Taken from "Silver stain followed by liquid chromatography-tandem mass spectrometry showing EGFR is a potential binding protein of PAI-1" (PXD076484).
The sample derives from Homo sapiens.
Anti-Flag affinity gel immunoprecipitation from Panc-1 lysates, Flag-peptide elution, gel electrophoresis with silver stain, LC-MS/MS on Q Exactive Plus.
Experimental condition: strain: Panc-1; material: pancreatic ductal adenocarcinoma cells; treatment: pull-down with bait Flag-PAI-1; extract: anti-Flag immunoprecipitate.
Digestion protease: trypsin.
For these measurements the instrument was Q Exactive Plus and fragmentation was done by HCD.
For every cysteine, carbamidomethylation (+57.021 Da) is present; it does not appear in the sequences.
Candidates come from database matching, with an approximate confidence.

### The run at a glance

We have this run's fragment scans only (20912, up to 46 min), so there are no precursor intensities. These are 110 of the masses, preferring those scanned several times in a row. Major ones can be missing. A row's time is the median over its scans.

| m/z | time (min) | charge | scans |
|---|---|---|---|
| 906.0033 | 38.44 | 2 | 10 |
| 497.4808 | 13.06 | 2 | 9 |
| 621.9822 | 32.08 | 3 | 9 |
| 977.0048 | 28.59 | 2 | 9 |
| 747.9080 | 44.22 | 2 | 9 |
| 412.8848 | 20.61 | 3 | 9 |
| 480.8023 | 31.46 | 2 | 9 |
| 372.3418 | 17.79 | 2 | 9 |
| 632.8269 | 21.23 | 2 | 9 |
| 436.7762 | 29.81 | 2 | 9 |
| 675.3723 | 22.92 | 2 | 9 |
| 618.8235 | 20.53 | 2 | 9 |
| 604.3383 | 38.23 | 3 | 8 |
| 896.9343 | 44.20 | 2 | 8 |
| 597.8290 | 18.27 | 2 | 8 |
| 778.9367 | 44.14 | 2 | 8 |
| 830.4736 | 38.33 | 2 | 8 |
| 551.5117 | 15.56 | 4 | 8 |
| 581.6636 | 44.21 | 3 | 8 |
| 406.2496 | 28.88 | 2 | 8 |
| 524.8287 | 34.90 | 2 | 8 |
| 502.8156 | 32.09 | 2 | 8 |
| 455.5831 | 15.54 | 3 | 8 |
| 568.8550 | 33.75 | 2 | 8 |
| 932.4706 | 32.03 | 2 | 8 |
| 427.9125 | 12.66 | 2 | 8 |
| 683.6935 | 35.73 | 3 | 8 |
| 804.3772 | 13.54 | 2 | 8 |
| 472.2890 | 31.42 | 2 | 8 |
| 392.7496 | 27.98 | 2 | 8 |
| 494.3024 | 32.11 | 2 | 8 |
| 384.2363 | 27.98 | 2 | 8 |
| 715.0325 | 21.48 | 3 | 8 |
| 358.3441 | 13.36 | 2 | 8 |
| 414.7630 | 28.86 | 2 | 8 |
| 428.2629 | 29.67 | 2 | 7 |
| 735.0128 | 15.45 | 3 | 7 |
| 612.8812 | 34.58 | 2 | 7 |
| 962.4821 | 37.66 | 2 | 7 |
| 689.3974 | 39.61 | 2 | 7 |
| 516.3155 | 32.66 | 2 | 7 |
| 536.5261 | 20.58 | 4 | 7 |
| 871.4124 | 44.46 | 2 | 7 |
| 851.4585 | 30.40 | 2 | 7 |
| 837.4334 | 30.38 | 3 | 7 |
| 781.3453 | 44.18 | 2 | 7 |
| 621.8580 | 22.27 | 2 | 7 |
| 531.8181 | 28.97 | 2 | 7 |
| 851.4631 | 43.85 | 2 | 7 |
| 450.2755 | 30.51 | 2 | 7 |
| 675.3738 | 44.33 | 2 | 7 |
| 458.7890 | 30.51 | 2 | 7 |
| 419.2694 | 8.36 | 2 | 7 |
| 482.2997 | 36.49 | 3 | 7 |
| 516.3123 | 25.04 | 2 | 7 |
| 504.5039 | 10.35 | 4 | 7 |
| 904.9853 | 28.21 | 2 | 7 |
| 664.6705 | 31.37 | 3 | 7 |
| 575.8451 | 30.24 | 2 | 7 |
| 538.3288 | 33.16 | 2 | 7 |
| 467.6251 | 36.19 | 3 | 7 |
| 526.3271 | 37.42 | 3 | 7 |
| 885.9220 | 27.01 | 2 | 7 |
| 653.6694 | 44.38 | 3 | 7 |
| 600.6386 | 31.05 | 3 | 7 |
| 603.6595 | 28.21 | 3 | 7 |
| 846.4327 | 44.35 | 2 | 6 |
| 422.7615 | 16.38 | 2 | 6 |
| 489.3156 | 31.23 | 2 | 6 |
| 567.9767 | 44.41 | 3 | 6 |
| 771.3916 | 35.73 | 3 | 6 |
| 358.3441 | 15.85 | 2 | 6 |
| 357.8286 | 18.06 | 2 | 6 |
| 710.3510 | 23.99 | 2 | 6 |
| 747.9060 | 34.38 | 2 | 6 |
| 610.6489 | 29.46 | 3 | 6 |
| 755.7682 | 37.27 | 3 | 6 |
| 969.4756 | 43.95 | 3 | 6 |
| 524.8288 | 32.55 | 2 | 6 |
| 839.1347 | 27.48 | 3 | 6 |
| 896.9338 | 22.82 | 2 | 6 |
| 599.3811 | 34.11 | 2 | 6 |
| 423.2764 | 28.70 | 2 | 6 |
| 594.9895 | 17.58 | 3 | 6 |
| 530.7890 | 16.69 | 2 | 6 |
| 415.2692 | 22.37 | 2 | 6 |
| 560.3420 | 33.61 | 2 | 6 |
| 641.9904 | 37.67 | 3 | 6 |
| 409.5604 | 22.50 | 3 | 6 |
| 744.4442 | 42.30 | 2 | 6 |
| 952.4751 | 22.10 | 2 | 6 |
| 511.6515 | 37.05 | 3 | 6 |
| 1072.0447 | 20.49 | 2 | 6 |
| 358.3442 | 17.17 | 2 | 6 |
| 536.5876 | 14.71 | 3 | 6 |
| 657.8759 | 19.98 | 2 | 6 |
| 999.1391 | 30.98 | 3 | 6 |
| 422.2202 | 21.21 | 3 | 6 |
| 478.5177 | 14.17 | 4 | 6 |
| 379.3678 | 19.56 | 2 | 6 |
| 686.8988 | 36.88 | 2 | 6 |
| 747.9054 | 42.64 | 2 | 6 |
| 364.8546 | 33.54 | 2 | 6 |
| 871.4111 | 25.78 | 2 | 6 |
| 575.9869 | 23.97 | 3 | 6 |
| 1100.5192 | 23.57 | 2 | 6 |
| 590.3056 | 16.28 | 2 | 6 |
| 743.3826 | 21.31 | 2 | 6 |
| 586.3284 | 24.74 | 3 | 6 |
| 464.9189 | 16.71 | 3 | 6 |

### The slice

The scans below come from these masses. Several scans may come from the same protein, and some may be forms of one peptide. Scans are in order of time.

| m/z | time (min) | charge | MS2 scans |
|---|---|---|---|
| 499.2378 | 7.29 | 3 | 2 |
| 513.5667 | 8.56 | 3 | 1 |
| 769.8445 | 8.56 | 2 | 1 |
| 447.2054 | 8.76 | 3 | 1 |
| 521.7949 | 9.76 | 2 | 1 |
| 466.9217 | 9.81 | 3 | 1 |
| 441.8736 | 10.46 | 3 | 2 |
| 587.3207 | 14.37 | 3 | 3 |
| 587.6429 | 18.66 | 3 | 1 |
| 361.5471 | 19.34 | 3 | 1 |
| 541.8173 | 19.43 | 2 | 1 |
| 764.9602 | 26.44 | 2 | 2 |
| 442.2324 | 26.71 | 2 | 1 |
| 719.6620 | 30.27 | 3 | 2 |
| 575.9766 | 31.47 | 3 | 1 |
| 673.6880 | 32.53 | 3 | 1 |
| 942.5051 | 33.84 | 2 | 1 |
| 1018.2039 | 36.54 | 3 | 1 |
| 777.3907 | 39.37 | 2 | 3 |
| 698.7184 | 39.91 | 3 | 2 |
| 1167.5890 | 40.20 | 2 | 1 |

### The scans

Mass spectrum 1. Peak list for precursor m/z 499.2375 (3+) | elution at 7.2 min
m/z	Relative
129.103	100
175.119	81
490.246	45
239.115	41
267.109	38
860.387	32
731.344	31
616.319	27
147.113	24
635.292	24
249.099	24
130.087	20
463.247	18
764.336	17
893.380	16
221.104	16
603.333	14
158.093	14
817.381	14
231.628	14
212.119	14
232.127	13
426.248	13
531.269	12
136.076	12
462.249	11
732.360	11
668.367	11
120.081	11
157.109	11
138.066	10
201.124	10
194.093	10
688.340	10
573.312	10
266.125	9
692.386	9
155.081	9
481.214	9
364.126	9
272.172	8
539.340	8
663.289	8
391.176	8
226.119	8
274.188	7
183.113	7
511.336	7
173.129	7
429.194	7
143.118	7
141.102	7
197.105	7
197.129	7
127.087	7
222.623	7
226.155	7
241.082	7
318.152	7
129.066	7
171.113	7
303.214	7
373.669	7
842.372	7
Matched peaks: 157.109 y1-H2O, 158.093 y1-NH3, 175.119 y1, 232.127 y3(2+), 303.214 y2, 318.152 y5(2+), 373.669 y6-H2O(2+), 391.176 b3, 426.248 b4-CH4SO, 462.249 a4, 463.247 y3, 490.246 b4, 603.333 b5, 635.292 y5, 764.336 y6, 893.380 y7
Peptide candidates:
  RM[Oxidation]SVIEEGDCKR (confidence 99%)

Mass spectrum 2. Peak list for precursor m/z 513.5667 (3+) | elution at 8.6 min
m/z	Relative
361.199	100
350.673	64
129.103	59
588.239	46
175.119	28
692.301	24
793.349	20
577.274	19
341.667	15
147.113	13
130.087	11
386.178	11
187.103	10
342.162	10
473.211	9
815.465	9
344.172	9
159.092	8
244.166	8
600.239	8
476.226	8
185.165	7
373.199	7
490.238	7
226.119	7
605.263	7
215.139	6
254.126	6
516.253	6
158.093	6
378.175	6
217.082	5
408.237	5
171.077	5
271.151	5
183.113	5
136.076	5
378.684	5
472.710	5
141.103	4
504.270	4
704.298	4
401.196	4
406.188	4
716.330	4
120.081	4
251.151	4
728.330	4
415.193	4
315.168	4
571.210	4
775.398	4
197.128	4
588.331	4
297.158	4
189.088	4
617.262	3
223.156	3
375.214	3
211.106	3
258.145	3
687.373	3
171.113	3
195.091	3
Matched peaks: 120.081 Imm-F, 129.103 y1-H2O, 130.087 y1-NH3, 147.113 y1, 344.172 b3-NH3, 361.199 b3, 415.193 y7-H2O(2+), 472.710 y8-H2O(2+), 473.211 b4-NH3, 490.238 b4, 577.274 b5, 692.301 b6, 728.330 y6-H2O, 793.349 b7
Peptide candidates:
  RFGESDTENQNNK (confidence 99%)

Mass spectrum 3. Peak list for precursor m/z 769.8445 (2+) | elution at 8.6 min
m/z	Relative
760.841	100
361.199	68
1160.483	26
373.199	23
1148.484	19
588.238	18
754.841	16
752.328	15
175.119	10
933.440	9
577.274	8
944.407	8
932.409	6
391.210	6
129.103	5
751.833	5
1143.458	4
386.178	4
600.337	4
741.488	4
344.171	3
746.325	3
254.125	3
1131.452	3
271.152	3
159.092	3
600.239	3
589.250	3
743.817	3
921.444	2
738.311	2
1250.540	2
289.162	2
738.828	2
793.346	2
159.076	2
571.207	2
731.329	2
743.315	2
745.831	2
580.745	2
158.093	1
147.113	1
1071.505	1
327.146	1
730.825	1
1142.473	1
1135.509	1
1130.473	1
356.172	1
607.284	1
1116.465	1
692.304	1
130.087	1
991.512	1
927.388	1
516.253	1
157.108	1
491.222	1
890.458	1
Same neutral mass as scan 2, in a different charge state and at about the same time. The peaks in common include scan 2's b3, b5, b6, b7 and y1.
Matched peaks: 129.103 y1-H2O, 130.087 y1-NH3, 147.113 y1, 344.171 b3-NH3, 361.199 b3, 577.274 b5, 580.745 y10-H2O(2+), 692.304 b6, 760.841 prec-H2O(2+), 793.346 b7, 944.407 y8-H2O, 1160.483 y10-H2O
Peptide candidates:
  RFGESDTENQNNK (confidence 85%)
  another sequence or form (confidence 15%)

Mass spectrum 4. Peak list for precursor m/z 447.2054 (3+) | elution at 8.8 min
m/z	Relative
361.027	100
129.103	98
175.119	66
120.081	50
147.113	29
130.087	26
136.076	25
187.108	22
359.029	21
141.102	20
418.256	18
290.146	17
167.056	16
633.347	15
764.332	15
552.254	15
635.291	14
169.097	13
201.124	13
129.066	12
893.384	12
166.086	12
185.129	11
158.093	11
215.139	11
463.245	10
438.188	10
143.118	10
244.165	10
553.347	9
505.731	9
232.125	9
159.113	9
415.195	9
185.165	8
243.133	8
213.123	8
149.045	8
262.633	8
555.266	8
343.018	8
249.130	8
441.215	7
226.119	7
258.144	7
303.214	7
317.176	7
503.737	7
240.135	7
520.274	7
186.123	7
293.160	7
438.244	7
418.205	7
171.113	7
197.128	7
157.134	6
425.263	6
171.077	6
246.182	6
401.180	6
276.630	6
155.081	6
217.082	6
Compared with scan 1, this peptide measures about 156.10 Da lighter. The peaks in common include scan 1's y1, y2, y3, y3(2+), y5, y6 and y7.
Matched peaks: 158.093 y1-NH3, 171.077 b2-CH4SO, 175.119 y1, 232.125 y3(2+), 303.214 y2, 438.188 y7-H2O(2+), 463.245 y3, 503.737 y8(2+), 635.291 y5, 764.332 y6, 893.384 y7
Peptide candidates:
  M[Oxidation]SVIEEGDCKR (confidence 99%)

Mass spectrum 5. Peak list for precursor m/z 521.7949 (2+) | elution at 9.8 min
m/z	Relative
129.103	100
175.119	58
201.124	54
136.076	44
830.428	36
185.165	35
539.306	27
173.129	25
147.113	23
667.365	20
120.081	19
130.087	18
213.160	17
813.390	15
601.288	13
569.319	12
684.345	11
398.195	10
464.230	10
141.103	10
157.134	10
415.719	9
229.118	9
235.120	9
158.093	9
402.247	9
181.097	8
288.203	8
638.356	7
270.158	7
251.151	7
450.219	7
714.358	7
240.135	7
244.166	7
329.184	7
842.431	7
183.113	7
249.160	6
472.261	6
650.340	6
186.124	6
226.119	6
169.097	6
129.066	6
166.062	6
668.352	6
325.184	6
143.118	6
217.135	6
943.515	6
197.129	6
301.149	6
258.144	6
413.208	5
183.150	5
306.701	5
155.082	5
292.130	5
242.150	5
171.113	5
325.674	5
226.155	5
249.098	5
Matched peaks: 136.076 Imm-Y, 158.093 y1-NH3, 175.119 y1, 185.165 a2, 213.160 b2, 270.158 y4(2+), 288.203 y2, 325.674 y5-NH3(2+), 402.247 y3, 415.719 y6(2+), 472.261 y7(2+), 539.306 y4, 650.340 y5-NH3, 667.365 y5, 830.428 y6, 943.515 y7
Peptide candidates:
  VLYQHNLR (confidence 99%)

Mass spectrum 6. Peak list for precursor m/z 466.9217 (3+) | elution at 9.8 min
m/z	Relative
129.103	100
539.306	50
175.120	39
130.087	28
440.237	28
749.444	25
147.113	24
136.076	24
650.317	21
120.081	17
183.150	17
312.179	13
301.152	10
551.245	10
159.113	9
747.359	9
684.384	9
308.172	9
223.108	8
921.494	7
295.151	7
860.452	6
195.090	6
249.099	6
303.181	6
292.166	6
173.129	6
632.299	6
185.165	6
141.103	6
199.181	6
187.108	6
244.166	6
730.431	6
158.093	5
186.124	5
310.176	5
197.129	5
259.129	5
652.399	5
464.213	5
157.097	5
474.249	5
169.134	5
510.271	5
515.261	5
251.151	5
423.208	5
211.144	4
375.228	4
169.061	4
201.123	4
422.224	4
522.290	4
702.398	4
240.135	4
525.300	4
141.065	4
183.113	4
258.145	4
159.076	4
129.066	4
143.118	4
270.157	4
Matched peaks: 136.076 Imm-Y, 158.093 y1-NH3, 159.113 a2, 175.120 y1, 183.150 internal-PI-CO, 186.124 internal-KG, 187.108 b2, 211.144 internal-PI, 270.157 y4(2+), 292.166 internal-YK, 295.151 y2-NH3, 301.152 internal-KGD, 312.179 y2, 375.228 y6(2+), 422.224 y3-H2O, 423.208 y3-NH3, 440.237 y3, 464.213 internal-YKGD, 525.300 y9(2+), 539.306 y4, 632.299 b6-H2O, 650.317 b6, 749.444 y6, 860.452 b8, 921.494 y8
Peptide candidates:
  VSYKGDPIVQHR (confidence 99%)

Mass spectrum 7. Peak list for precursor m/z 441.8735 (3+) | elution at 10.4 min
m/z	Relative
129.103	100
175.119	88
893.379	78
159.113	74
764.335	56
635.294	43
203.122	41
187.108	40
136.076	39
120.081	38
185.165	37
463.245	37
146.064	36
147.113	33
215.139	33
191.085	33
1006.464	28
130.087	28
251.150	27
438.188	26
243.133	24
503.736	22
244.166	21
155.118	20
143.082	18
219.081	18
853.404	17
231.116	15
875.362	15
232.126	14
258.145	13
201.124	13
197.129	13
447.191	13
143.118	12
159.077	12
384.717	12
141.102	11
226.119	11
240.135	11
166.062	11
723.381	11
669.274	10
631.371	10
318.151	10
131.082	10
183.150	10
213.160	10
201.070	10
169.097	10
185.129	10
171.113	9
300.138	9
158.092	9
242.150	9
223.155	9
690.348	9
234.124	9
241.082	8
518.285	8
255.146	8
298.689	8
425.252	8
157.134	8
Compared with scan 4, the neutral mass is about 16.00 Da lighter. The peaks in common include that scan's y1, y3, y3(2+), y5, y6, y7 and y8(2+).
Matched peaks: 158.092 y1-NH3, 175.119 y1, 191.085 a2, 201.070 b2-H2O, 219.081 b2, 232.126 y3(2+), 300.138 b3-H2O, 318.151 b3, 438.188 y7-H2O(2+), 447.191 y7(2+), 463.245 y3, 503.736 y8(2+), 635.294 y5, 764.335 y6, 875.362 y7-H2O, 893.379 y7, 1006.464 y8
Peptide candidates:
  MSVIEEGDCKR (confidence 99%)

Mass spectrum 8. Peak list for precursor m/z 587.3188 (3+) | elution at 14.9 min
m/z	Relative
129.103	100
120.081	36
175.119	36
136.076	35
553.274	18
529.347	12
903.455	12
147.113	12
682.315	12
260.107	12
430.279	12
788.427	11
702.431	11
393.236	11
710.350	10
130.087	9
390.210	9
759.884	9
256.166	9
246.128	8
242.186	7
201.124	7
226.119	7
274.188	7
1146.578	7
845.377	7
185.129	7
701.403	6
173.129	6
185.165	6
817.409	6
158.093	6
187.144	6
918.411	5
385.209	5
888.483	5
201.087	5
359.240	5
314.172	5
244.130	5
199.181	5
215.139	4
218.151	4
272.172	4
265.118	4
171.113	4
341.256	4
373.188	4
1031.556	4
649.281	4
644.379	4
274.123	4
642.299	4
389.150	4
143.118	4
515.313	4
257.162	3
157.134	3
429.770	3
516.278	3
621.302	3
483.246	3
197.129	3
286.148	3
Matched peaks: 158.093 y1-NH3, 175.119 y1, 242.186 b2, 256.166 internal-AAL, 341.256 b3, 359.240 y3, 389.150 internal-CID, 430.279 y4, 516.278 y10(2+), 529.347 y5, 644.379 y6, 710.350 y13(2+), 759.884 y14(2+), 788.427 y8, 903.455 y9, 1031.556 y10, 1146.578 y11
Peptide candidates:
  IKVCIDKDSGDVAALR (confidence 99%)
Likely interfering peptide: FAQHGTFEYEYSQR, 3+, precursor 588.27. Ions: 390.210 y3, 553.274 y4, 642.299 b6, 682.315 y5, 845.377 y6, 918.411 b8

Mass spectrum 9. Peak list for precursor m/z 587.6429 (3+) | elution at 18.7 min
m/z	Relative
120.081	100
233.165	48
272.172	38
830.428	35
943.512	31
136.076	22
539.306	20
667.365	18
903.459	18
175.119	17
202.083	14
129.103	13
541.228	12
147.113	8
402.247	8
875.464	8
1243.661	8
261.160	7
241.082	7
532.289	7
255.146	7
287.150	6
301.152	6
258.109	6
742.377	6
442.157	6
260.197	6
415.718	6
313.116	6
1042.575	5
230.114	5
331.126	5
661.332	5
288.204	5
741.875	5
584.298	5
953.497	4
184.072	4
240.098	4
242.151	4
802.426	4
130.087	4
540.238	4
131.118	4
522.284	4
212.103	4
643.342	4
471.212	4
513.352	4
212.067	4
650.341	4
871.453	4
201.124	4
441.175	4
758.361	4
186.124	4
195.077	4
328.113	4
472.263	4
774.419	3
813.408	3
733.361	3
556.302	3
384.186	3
Against scan 5, the neutral mass is about 718.33 Da heavier. The peaks in common include scan 5's y2, y3, y4, y5, y6, y6(2+), y7 and y7(2+).
Matched peaks: 120.081 Imm-F, 136.076 Imm-Y, 175.119 y1, 184.072 internal-SN-H2O, 202.083 internal-SN, 230.114 internal-QE-CO, 233.165 a2, 240.098 internal-QE-H2O, 242.151 internal-LQ, 258.109 internal-QE, 261.160 b2, 288.204 y2, 301.152 internal-SNV, 313.116 internal-ESN-H2O, 331.126 internal-ESN, 402.247 y3, 415.718 y6(2+), 472.263 y7(2+), 522.284 y4-NH3, 539.306 y4, 650.341 y5-NH3, 667.365 y5, 741.875 y12-H2O(2+), 742.377 y12-NH3(2+), 813.408 y6-NH3, 830.428 y6, 943.512 y7, 1042.575 y8, 1243.661 y10
Peptide candidates:
  FLQESNVLYQHNLR (confidence 99%)
Likely interfering peptide: FRIDELEPR, 2+, precursor 587.82. Ions: 272.172 y2, 532.289 b4, 643.342 y5, 661.332 b5, 774.419 b6, 871.453 y7, 903.459 b7

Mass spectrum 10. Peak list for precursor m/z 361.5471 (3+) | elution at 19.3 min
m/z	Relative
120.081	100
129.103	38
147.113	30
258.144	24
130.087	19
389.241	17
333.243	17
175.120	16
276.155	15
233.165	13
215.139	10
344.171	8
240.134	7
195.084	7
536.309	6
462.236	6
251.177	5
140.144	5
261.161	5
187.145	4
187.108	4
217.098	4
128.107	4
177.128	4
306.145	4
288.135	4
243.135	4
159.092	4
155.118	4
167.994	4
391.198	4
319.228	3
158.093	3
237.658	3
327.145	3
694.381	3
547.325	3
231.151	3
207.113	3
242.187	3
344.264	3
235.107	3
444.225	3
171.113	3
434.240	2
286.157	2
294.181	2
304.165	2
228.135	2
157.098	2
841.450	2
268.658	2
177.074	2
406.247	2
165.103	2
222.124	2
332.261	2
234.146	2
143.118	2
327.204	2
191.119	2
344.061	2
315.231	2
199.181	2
Matched peaks: 120.081 Imm-F, 129.103 y1-H2O, 130.087 y1-NH3, 147.113 y1, 207.113 internal-FS-CO, 215.139 internal-LE-CO, 217.098 internal-FS-H2O, 233.165 internal-FL-CO, 235.107 internal-FS, 242.187 b2, 243.135 internal-LE, 258.144 y2-H2O, 261.161 internal-FL, 268.658 y4(2+), 276.155 y2, 288.135 internal-FSA-H2O, 306.145 internal-FSA, 389.241 y3, 434.240 internal-KFSA, 536.309 y4, 547.325 b5, 841.450 y7
Peptide candidates:
  LKFSAFLEK (confidence 99%)

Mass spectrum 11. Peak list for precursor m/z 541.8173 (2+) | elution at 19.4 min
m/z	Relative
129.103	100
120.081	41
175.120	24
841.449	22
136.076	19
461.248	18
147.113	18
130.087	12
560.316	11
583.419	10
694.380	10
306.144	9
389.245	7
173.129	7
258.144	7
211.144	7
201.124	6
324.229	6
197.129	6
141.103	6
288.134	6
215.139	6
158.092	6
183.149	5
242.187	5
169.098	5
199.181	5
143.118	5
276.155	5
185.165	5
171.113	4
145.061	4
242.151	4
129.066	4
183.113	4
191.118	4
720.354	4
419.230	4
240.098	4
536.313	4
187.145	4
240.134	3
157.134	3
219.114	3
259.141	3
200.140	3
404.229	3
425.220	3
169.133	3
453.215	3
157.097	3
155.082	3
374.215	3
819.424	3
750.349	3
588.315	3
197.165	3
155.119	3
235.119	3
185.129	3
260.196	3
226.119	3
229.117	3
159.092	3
The same neutral mass as scan 10, at another charge and at about the same time. The peaks in common include that scan's b2, y1, y2, y3, y4 and y7.
Matched peaks: 120.081 Imm-F, 129.103 y1-H2O, 130.087 y1-NH3, 147.113 y1, 242.187 b2, 258.144 y2-H2O, 276.155 y2, 288.134 internal-FSA-H2O, 306.144 internal-FSA, 389.245 y3, 419.230 internal-SAFL, 453.215 internal-FSAF, 536.313 y4, 694.380 b6, 841.449 y7
Peptide candidates:
  LKFSAFLEK (confidence 99%)

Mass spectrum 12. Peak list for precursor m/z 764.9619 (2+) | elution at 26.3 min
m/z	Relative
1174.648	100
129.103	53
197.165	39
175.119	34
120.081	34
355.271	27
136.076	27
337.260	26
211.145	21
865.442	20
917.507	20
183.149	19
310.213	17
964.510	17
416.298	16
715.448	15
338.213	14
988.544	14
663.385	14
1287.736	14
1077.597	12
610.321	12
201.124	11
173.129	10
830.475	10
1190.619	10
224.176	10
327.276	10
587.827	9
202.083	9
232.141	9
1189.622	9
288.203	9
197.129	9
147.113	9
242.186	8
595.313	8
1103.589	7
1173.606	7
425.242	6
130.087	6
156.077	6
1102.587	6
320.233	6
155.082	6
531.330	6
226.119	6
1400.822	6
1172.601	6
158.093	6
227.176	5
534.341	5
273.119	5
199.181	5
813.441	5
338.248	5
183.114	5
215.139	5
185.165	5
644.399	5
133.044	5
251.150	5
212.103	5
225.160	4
Matched peaks: 120.081 Imm-F, 158.093 y1-NH3, 175.119 y1, 183.149 internal-LP-CO, 199.181 internal-LL-CO, 211.145 internal-LP, 224.176 b2-H2O, 225.160 b2-NH3, 227.176 internal-LL, 242.186 b2, 288.203 y2, 310.213 internal-PLV, 327.276 a3, 337.260 b3-H2O, 338.248 b3-NH3, 355.271 b3, 534.341 y4, 587.827 y10(2+), 663.385 y5, 865.442 y7, 964.510 y8, 1077.597 y9, 1174.648 y10, 1287.736 y11, 1400.822 y12
Peptide candidates:
  KLLPLVSDEVFIR (confidence 99%)

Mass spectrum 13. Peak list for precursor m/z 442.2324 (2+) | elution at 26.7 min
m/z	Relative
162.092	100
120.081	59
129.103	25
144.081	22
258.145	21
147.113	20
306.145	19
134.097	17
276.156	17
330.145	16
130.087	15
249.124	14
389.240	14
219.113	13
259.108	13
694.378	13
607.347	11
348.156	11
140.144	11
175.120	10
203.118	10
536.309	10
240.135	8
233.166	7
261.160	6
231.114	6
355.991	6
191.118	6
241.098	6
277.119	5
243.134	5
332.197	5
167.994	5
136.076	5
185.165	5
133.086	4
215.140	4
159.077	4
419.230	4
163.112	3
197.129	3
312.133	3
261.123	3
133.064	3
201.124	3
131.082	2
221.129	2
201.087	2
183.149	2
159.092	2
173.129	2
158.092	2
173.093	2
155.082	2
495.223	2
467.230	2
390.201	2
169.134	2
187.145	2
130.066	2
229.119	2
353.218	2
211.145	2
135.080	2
Relative to scan 10, the neutral mass is about 199.17 Da lighter. The peaks in common include scan 10's y1, y2, y3 and y4. Shifted by that mass: that scan's b5 to 348.156 (b3 here).
Matched peaks: 120.081 Imm-F, 129.103 y1-H2O, 130.087 y1-NH3, 131.082 internal-SA-CO, 147.113 y1, 159.077 internal-SA, 162.092 a1, 191.118 internal-AF-CO, 215.140 internal-LE-CO, 219.113 internal-AF, 233.166 internal-FL-CO, 243.134 internal-LE, 249.124 a2, 258.145 y2-H2O, 259.108 b2-H2O, 261.160 internal-FL, 276.156 y2, 277.119 b2, 306.145 internal-SAF, 330.145 b3-H2O, 332.197 internal-AFL, 348.156 b3, 389.240 y3, 390.201 internal-FLE, 419.230 internal-SAFL, 467.230 a4, 495.223 b4, 536.309 y4, 607.347 y5, 694.378 y6
Peptide candidates:
  [Acetyl]-FSAFLEK (confidence 90%)

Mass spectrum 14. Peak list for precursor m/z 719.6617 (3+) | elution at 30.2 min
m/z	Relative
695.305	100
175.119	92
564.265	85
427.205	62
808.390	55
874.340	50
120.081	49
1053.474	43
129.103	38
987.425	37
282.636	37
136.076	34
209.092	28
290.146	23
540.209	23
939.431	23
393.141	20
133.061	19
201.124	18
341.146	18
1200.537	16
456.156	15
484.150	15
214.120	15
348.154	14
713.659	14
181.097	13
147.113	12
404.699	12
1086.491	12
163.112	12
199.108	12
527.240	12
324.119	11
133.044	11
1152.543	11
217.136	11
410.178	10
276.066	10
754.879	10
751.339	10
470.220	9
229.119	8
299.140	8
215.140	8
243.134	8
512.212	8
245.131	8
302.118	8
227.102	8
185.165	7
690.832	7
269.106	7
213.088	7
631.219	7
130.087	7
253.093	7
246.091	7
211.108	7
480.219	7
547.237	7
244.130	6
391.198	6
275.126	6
Matched peaks: 120.081 Imm-F, 133.044 Imm-C(cam), 175.119 y1, 199.108 a2, 201.124 internal-DI-CO, 209.092 b2-H2O, 213.088 internal-PD, 214.120 internal-VN, 217.136 internal-ML-CO, 227.102 b2, 229.119 internal-DI, 244.130 internal-KD, 245.131 internal-ML, 246.091 internal-NM, 253.093 internal-HD, 269.106 internal-MH, 275.126 internal-HH, 276.066 internal-DC, 282.636 y4(2+), 290.146 y2, 324.119 b3-H2O, 348.154 y5(2+), 391.198 internal-FKD, 404.699 y6(2+), 410.178 y3-NH3, 427.205 y3, 470.220 y7(2+), 484.150 b4-H2O, 527.240 y8(2+), 547.237 y4-NH3, 564.265 y4, 631.219 b5-H2O, 690.832 y11(2+), 695.305 y5, 713.659 prec-H2O(3+), 754.879 y12(2+), 808.390 y6, 874.340 b7-H2O, 939.431 y7, 987.425 b8-H2O, 1053.474 y8, 1086.491 b9-H2O, 1152.543 y9, 1200.537 b10-H2O
Peptide candidates:
  EPDCFKDIVNMLMHHDR (confidence 99%)

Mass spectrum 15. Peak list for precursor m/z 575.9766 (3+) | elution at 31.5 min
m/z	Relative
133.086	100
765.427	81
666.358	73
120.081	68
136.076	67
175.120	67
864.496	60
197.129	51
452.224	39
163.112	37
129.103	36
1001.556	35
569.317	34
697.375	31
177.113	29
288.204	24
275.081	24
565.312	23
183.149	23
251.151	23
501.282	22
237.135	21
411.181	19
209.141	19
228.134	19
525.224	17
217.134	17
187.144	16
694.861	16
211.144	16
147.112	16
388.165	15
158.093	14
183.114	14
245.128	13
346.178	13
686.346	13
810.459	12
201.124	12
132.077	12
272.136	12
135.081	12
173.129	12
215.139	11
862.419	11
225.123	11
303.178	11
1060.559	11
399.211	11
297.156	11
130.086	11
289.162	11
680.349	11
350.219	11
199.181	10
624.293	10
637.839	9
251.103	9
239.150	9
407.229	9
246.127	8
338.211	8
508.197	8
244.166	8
Matched peaks: 136.076 Imm-Y, 158.093 y1-NH3, 173.129 internal-VT-CO, 175.120 y1, 183.114 internal-VT-H2O, 187.144 internal-TL-CO, 197.129 a2, 201.124 internal-VT, 209.141 internal-HV-CO, 215.139 internal-TL, 225.123 b2, 228.134 internal-LN, 237.135 internal-HV, 251.151 internal-LH, 272.136 y2-NH3, 275.081 internal-NC, 289.162 y2, 338.211 b3, 350.219 internal-LHV, 388.165 internal-LNC, 411.181 internal-CLH, 452.224 y3, 501.282 y8(2+), 525.224 internal-NCLH, 565.312 y4, 666.358 y5, 686.346 y11-NH3(2+), 694.861 y11(2+), 765.427 y6, 862.419 b7, 864.496 y7, 1001.556 y8, 1060.559 b9
Peptide candidates:
  [Gln->pyro-Glu]-QLLNCLHVVTLYNR (confidence 99%)

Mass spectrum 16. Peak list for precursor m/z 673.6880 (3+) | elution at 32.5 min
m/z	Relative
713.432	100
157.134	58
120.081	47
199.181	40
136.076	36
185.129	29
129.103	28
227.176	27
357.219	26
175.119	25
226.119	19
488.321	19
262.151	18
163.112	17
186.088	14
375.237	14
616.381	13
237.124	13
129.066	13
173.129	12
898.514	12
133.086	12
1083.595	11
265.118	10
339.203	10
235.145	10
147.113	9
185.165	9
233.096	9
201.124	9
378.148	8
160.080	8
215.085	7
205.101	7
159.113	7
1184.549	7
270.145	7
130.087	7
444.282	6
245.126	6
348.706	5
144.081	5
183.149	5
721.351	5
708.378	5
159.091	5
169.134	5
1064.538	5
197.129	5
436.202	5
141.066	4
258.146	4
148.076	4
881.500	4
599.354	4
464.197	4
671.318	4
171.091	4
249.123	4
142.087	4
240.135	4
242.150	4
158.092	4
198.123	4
Matched peaks: none made
Peptide candidates: none found

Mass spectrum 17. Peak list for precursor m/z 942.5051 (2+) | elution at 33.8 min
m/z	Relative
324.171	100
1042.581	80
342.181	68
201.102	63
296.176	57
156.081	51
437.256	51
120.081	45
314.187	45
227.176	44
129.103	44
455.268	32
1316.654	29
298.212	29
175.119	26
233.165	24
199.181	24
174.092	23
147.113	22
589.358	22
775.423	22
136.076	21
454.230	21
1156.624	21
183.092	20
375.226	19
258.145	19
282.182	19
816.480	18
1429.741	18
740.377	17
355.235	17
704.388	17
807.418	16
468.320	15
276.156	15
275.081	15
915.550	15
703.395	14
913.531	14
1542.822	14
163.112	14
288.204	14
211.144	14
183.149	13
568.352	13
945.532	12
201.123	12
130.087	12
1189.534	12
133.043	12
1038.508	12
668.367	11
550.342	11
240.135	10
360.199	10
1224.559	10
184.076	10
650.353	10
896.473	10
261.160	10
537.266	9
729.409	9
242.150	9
Matched peaks: 129.103 y1-H2O, 130.087 y1-NH3, 133.043 Imm-C(cam), 147.113 y1, 199.181 internal-LL-CO, 201.102 a1, 227.176 internal-LL, 242.150 internal-GLA, 258.145 y2-H2O, 275.081 internal-CN, 276.156 y2, 314.187 a2, 324.171 b2-H2O, 342.181 b2, 375.226 y3, 437.256 b3-H2O, 454.230 internal-PGLAD, 455.268 b3, 550.342 b4-H2O, 568.352 b4, 589.358 y5, 704.388 y6, 775.423 y7, 945.532 y9, 1042.581 y10, 1156.624 y11, 1316.654 y12, 1429.741 y13, 1542.822 y14
Peptide candidates:
  [Acetyl]-WLLLCNPGLADTIVEK (confidence 85%)
  another sequence or form (confidence 15%)

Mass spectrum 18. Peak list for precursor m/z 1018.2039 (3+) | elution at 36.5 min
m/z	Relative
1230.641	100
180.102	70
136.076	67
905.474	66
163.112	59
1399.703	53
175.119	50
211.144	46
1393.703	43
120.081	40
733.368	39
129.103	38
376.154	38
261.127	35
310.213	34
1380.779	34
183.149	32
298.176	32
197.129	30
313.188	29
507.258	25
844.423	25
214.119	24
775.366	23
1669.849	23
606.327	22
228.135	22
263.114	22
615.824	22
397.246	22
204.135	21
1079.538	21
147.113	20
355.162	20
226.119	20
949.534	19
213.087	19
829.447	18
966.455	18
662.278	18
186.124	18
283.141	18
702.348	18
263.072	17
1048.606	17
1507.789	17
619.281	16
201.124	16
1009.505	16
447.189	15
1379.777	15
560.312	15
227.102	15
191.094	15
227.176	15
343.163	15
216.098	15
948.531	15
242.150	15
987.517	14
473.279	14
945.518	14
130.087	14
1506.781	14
Matched peaks: 120.081 Imm-F, 129.103 y1-H2O, 130.087 y1-NH3, 136.076 Imm-Y, 147.113 y1, 186.124 y2-H2O, 197.129 b2-CH4SO, 204.135 y2, 261.127 b2, 298.176 internal-SPL, 310.213 internal-PLV, 376.154 b3, 397.246 internal-LVSP, 447.189 b4, 473.279 internal-PLVY, 615.824 y11(2+), 662.278 b6, 702.348 internal-PKEEAF, 775.366 b7, 905.474 y8, 987.517 b9, 1230.641 y11, 1393.703 y12, 1506.781 y13, 1507.789 y13 13C, 1669.849 y14
Peptide candidates:
  IM[Oxidation]DATNILVSPLVYLYPDIPKEEAFGK (confidence 99%)

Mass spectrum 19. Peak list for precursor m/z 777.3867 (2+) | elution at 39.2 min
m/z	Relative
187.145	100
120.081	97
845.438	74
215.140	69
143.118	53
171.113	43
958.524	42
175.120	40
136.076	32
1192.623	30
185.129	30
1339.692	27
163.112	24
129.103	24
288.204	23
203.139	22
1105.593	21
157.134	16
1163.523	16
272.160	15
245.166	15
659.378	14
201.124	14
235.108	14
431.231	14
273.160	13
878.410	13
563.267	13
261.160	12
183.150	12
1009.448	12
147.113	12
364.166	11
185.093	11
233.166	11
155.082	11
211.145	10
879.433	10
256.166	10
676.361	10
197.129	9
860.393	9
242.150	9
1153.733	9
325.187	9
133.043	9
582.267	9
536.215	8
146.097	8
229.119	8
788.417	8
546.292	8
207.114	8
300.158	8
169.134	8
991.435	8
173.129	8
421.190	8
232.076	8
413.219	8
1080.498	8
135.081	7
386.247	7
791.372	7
Matched peaks: 120.081 Imm-F, 133.043 Imm-C(cam), 157.134 a2, 185.129 b2, 203.139 y2, 242.150 y3-H2O, 256.166 b3, 272.160 internal-TLG, 421.190 internal-CFL, 563.267 b5, 791.372 b7, 860.393 b8-H2O, 878.410 b8, 991.435 b9-H2O, 1009.448 b9, 1080.498 b10, 1163.523 b11-H2O
Peptide candidates:
  LAACFLDSMATLGLA (confidence 95%)

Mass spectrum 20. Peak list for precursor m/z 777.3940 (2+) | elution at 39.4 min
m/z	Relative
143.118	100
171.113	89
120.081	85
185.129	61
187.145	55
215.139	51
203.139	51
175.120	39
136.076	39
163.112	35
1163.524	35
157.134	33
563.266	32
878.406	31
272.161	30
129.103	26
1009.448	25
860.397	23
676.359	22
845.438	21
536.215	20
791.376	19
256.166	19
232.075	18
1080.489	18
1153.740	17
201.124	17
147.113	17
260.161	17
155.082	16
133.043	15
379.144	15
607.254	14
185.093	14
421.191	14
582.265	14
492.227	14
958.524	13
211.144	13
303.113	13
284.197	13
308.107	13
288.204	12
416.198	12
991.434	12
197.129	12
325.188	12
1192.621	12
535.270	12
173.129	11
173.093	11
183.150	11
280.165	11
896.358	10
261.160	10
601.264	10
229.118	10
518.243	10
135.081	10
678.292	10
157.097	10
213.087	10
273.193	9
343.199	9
The same precursor as scan 19 and at about the same time. Shared peaks include that scan's b2, b3, b5, b7, b8, b9, b10 and y2.
Matched peaks: 120.081 Imm-F, 133.043 Imm-C(cam), 157.134 a2, 185.129 b2, 203.139 y2, 256.166 b3, 260.161 y3, 272.161 internal-TLG, 284.197 internal-LGL, 303.113 internal-AAC, 343.199 internal-ATLG, 379.144 internal-ACF, 416.198 b4, 421.191 internal-CFL, 492.227 internal-ACFL, 535.270 a5, 536.215 internal-CFLD, 563.266 b5, 791.376 b7, 860.397 b8-H2O, 878.406 b8, 991.434 b9-H2O, 1009.448 b9, 1080.489 b10, 1163.524 b11-H2O
Peptide candidates:
  LAACFLDSMATLGLA (confidence 99%)

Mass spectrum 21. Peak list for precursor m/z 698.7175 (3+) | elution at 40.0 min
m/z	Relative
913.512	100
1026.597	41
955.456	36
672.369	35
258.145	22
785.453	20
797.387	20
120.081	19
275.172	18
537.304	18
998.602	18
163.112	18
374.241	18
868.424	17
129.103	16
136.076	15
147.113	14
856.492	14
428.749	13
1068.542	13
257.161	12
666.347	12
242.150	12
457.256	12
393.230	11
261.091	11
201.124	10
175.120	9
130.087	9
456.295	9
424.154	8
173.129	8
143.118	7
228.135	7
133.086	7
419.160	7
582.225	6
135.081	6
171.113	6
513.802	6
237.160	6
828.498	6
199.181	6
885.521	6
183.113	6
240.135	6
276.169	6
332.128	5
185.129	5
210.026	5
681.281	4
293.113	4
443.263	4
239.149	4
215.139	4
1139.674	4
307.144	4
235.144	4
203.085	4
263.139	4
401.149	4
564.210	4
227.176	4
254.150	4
Matched peaks: 129.103 y1-H2O, 130.087 y1-NH3, 136.076 Imm-Y, 143.118 internal-GL-CO, 147.113 y1, 171.113 internal-GL, 173.129 internal-SI-CO, 183.113 internal-SI-H2O, 185.129 internal-LA, 199.181 internal-LL-CO, 201.124 internal-SI, 203.085 internal-AM, 227.176 internal-LL, 228.135 internal-VQ, 235.144 internal-YV-CO, 242.150 internal-LAG, 257.161 y2-H2O, 258.145 y2-NH3, 261.091 internal-ME, 263.139 internal-YV, 275.172 y2, 293.113 internal-EY, 332.128 internal-AME, 374.241 y3, 393.230 b7(2+), 419.160 internal-SAME, 424.154 internal-MEY, 428.749 b8(2+), 456.295 b4, 457.256 b9(2+), 513.802 b10(2+), 537.304 y4, 666.347 y5, 672.369 b6, 785.453 b7, 797.387 y6, 828.498 a8, 856.492 b8, 868.424 y7, 885.521 a9, 913.512 b9, 955.456 y8, 998.602 a10, 1026.597 b10, 1068.542 y9, 1139.674 b11
Peptide candidates:
  RSIVSELAGLLSAMEYVQK (confidence 99%)

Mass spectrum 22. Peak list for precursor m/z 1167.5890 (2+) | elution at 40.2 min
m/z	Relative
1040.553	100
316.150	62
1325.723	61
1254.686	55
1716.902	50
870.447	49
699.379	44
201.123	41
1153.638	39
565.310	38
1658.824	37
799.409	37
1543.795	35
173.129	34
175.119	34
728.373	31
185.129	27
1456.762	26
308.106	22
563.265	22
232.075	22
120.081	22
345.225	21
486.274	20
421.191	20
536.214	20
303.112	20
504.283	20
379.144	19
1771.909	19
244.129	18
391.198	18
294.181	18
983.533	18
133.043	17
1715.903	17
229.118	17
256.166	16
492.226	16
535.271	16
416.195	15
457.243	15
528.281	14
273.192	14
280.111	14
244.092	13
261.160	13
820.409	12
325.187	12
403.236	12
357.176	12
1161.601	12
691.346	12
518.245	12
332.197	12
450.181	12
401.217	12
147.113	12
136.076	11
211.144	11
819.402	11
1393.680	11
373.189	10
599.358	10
Against scan 20, this peptide measures about 780.39 Da heavier. Recurring here: that scan's b2, b3, b4 and b5. Shifted by that mass: scan 20's y2 to 983.533 (y9 here), y3 to 1040.553 (y10 here).
Matched peaks: 120.081 Imm-F, 133.043 Imm-C(cam), 136.076 Imm-Y, 175.119 y1, 185.129 b2, 201.123 internal-LD-CO, 229.118 internal-LD, 232.075 internal-AC, 256.166 b3, 261.160 internal-FL, 280.111 internal-CF-CO, 303.112 internal-AAC, 308.106 internal-CF, 316.150 internal-LDS, 345.225 y3, 379.144 internal-ACF, 391.198 internal-GYGI, 416.195 b4, 421.191 internal-CFL, 450.181 internal-AACF, 492.226 internal-ACFL, 535.271 a5, 536.214 internal-CFLD, 563.265 b5, 565.310 y5, 728.373 y6, 799.409 y7, 870.447 y8, 983.533 y9, 1040.553 y10, 1153.638 y11, 1254.686 y12, 1325.723 y13, 1456.762 y14, 1543.795 y15, 1658.824 y16, 1771.909 y17
Peptide candidates:
  LAACFLDSMATLGLAAYGYGIR (confidence 99%)

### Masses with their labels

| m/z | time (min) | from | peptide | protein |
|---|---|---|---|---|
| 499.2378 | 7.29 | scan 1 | RM[Oxidation]SVIEEGDCKR | PYGB |
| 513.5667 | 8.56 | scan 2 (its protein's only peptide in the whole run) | RFGESDTENQNNK | EIF2AK1 (rests on one peptide) |
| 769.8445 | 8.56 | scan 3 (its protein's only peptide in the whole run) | RFGESDTENQNNK | EIF2AK1 (rests on one peptide) |
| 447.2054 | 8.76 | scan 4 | M[Oxidation]SVIEEGDCKR | PYGB |
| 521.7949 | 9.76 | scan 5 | VLYQHNLR | STAT3 |
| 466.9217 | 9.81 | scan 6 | VSYKGDPIVQHR | STAT3 |
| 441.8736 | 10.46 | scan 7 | MSVIEEGDCKR | PYGB |
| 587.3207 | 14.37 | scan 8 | IKVCIDKDSGDVAALR | STAT3 |
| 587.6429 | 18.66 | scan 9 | FLQESNVLYQHNLR | STAT3 |
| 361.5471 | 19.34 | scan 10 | LKFSAFLEK | PYGB |
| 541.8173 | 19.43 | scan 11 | LKFSAFLEK | PYGB |
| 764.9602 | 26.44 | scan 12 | KLLPLVSDEVFIR | PYGB |
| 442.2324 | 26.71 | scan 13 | [Acetyl]-FSAFLEK | PYGB |
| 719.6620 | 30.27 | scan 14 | EPDCFKDIVNMLMHHDR | PYGB |
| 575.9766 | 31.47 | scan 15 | [Gln->pyro-Glu]-QLLNCLHVVTLYNR | PYGB |
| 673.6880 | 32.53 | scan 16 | no label | - |
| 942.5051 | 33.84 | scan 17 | [Acetyl]-WLLLCNPGLADTIVEK | PYGB |
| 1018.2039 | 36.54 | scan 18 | IM[Oxidation]DATNILVSPLVYLYPDIPKEEAFGK | STAT3 |
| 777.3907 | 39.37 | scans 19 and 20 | LAACFLDSMATLGLA | PYGB (or a close relative) |
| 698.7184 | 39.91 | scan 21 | RSIVSELAGLLSAMEYVQK | STAT3 |
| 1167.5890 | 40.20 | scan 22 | LAACFLDSMATLGLAAYGYGIR | PYGB (or a close relative) |

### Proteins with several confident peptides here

- Scans 1, 4, 7, 10, 11, 12, 13, 14, 15, 17, 19, 20 and 22: 10 peptides of Glycogen phosphorylase, brain form (PYGB, P11216). These scans cover residues 140-161, 428-439, 492-507, 521-533, 544-552, 577-590 and 755-771 of its 843 residues. 2 of the peptides could also come from a close relative.
- Scans 5, 6, 8, 9, 18 and 21: 6 peptides of Signal transducer and activator of transcription 3 (STAT3, P40763). These scans cover residues 71-84, 215-233, 291-302, 364-379 and 659-685 of its 770 residues.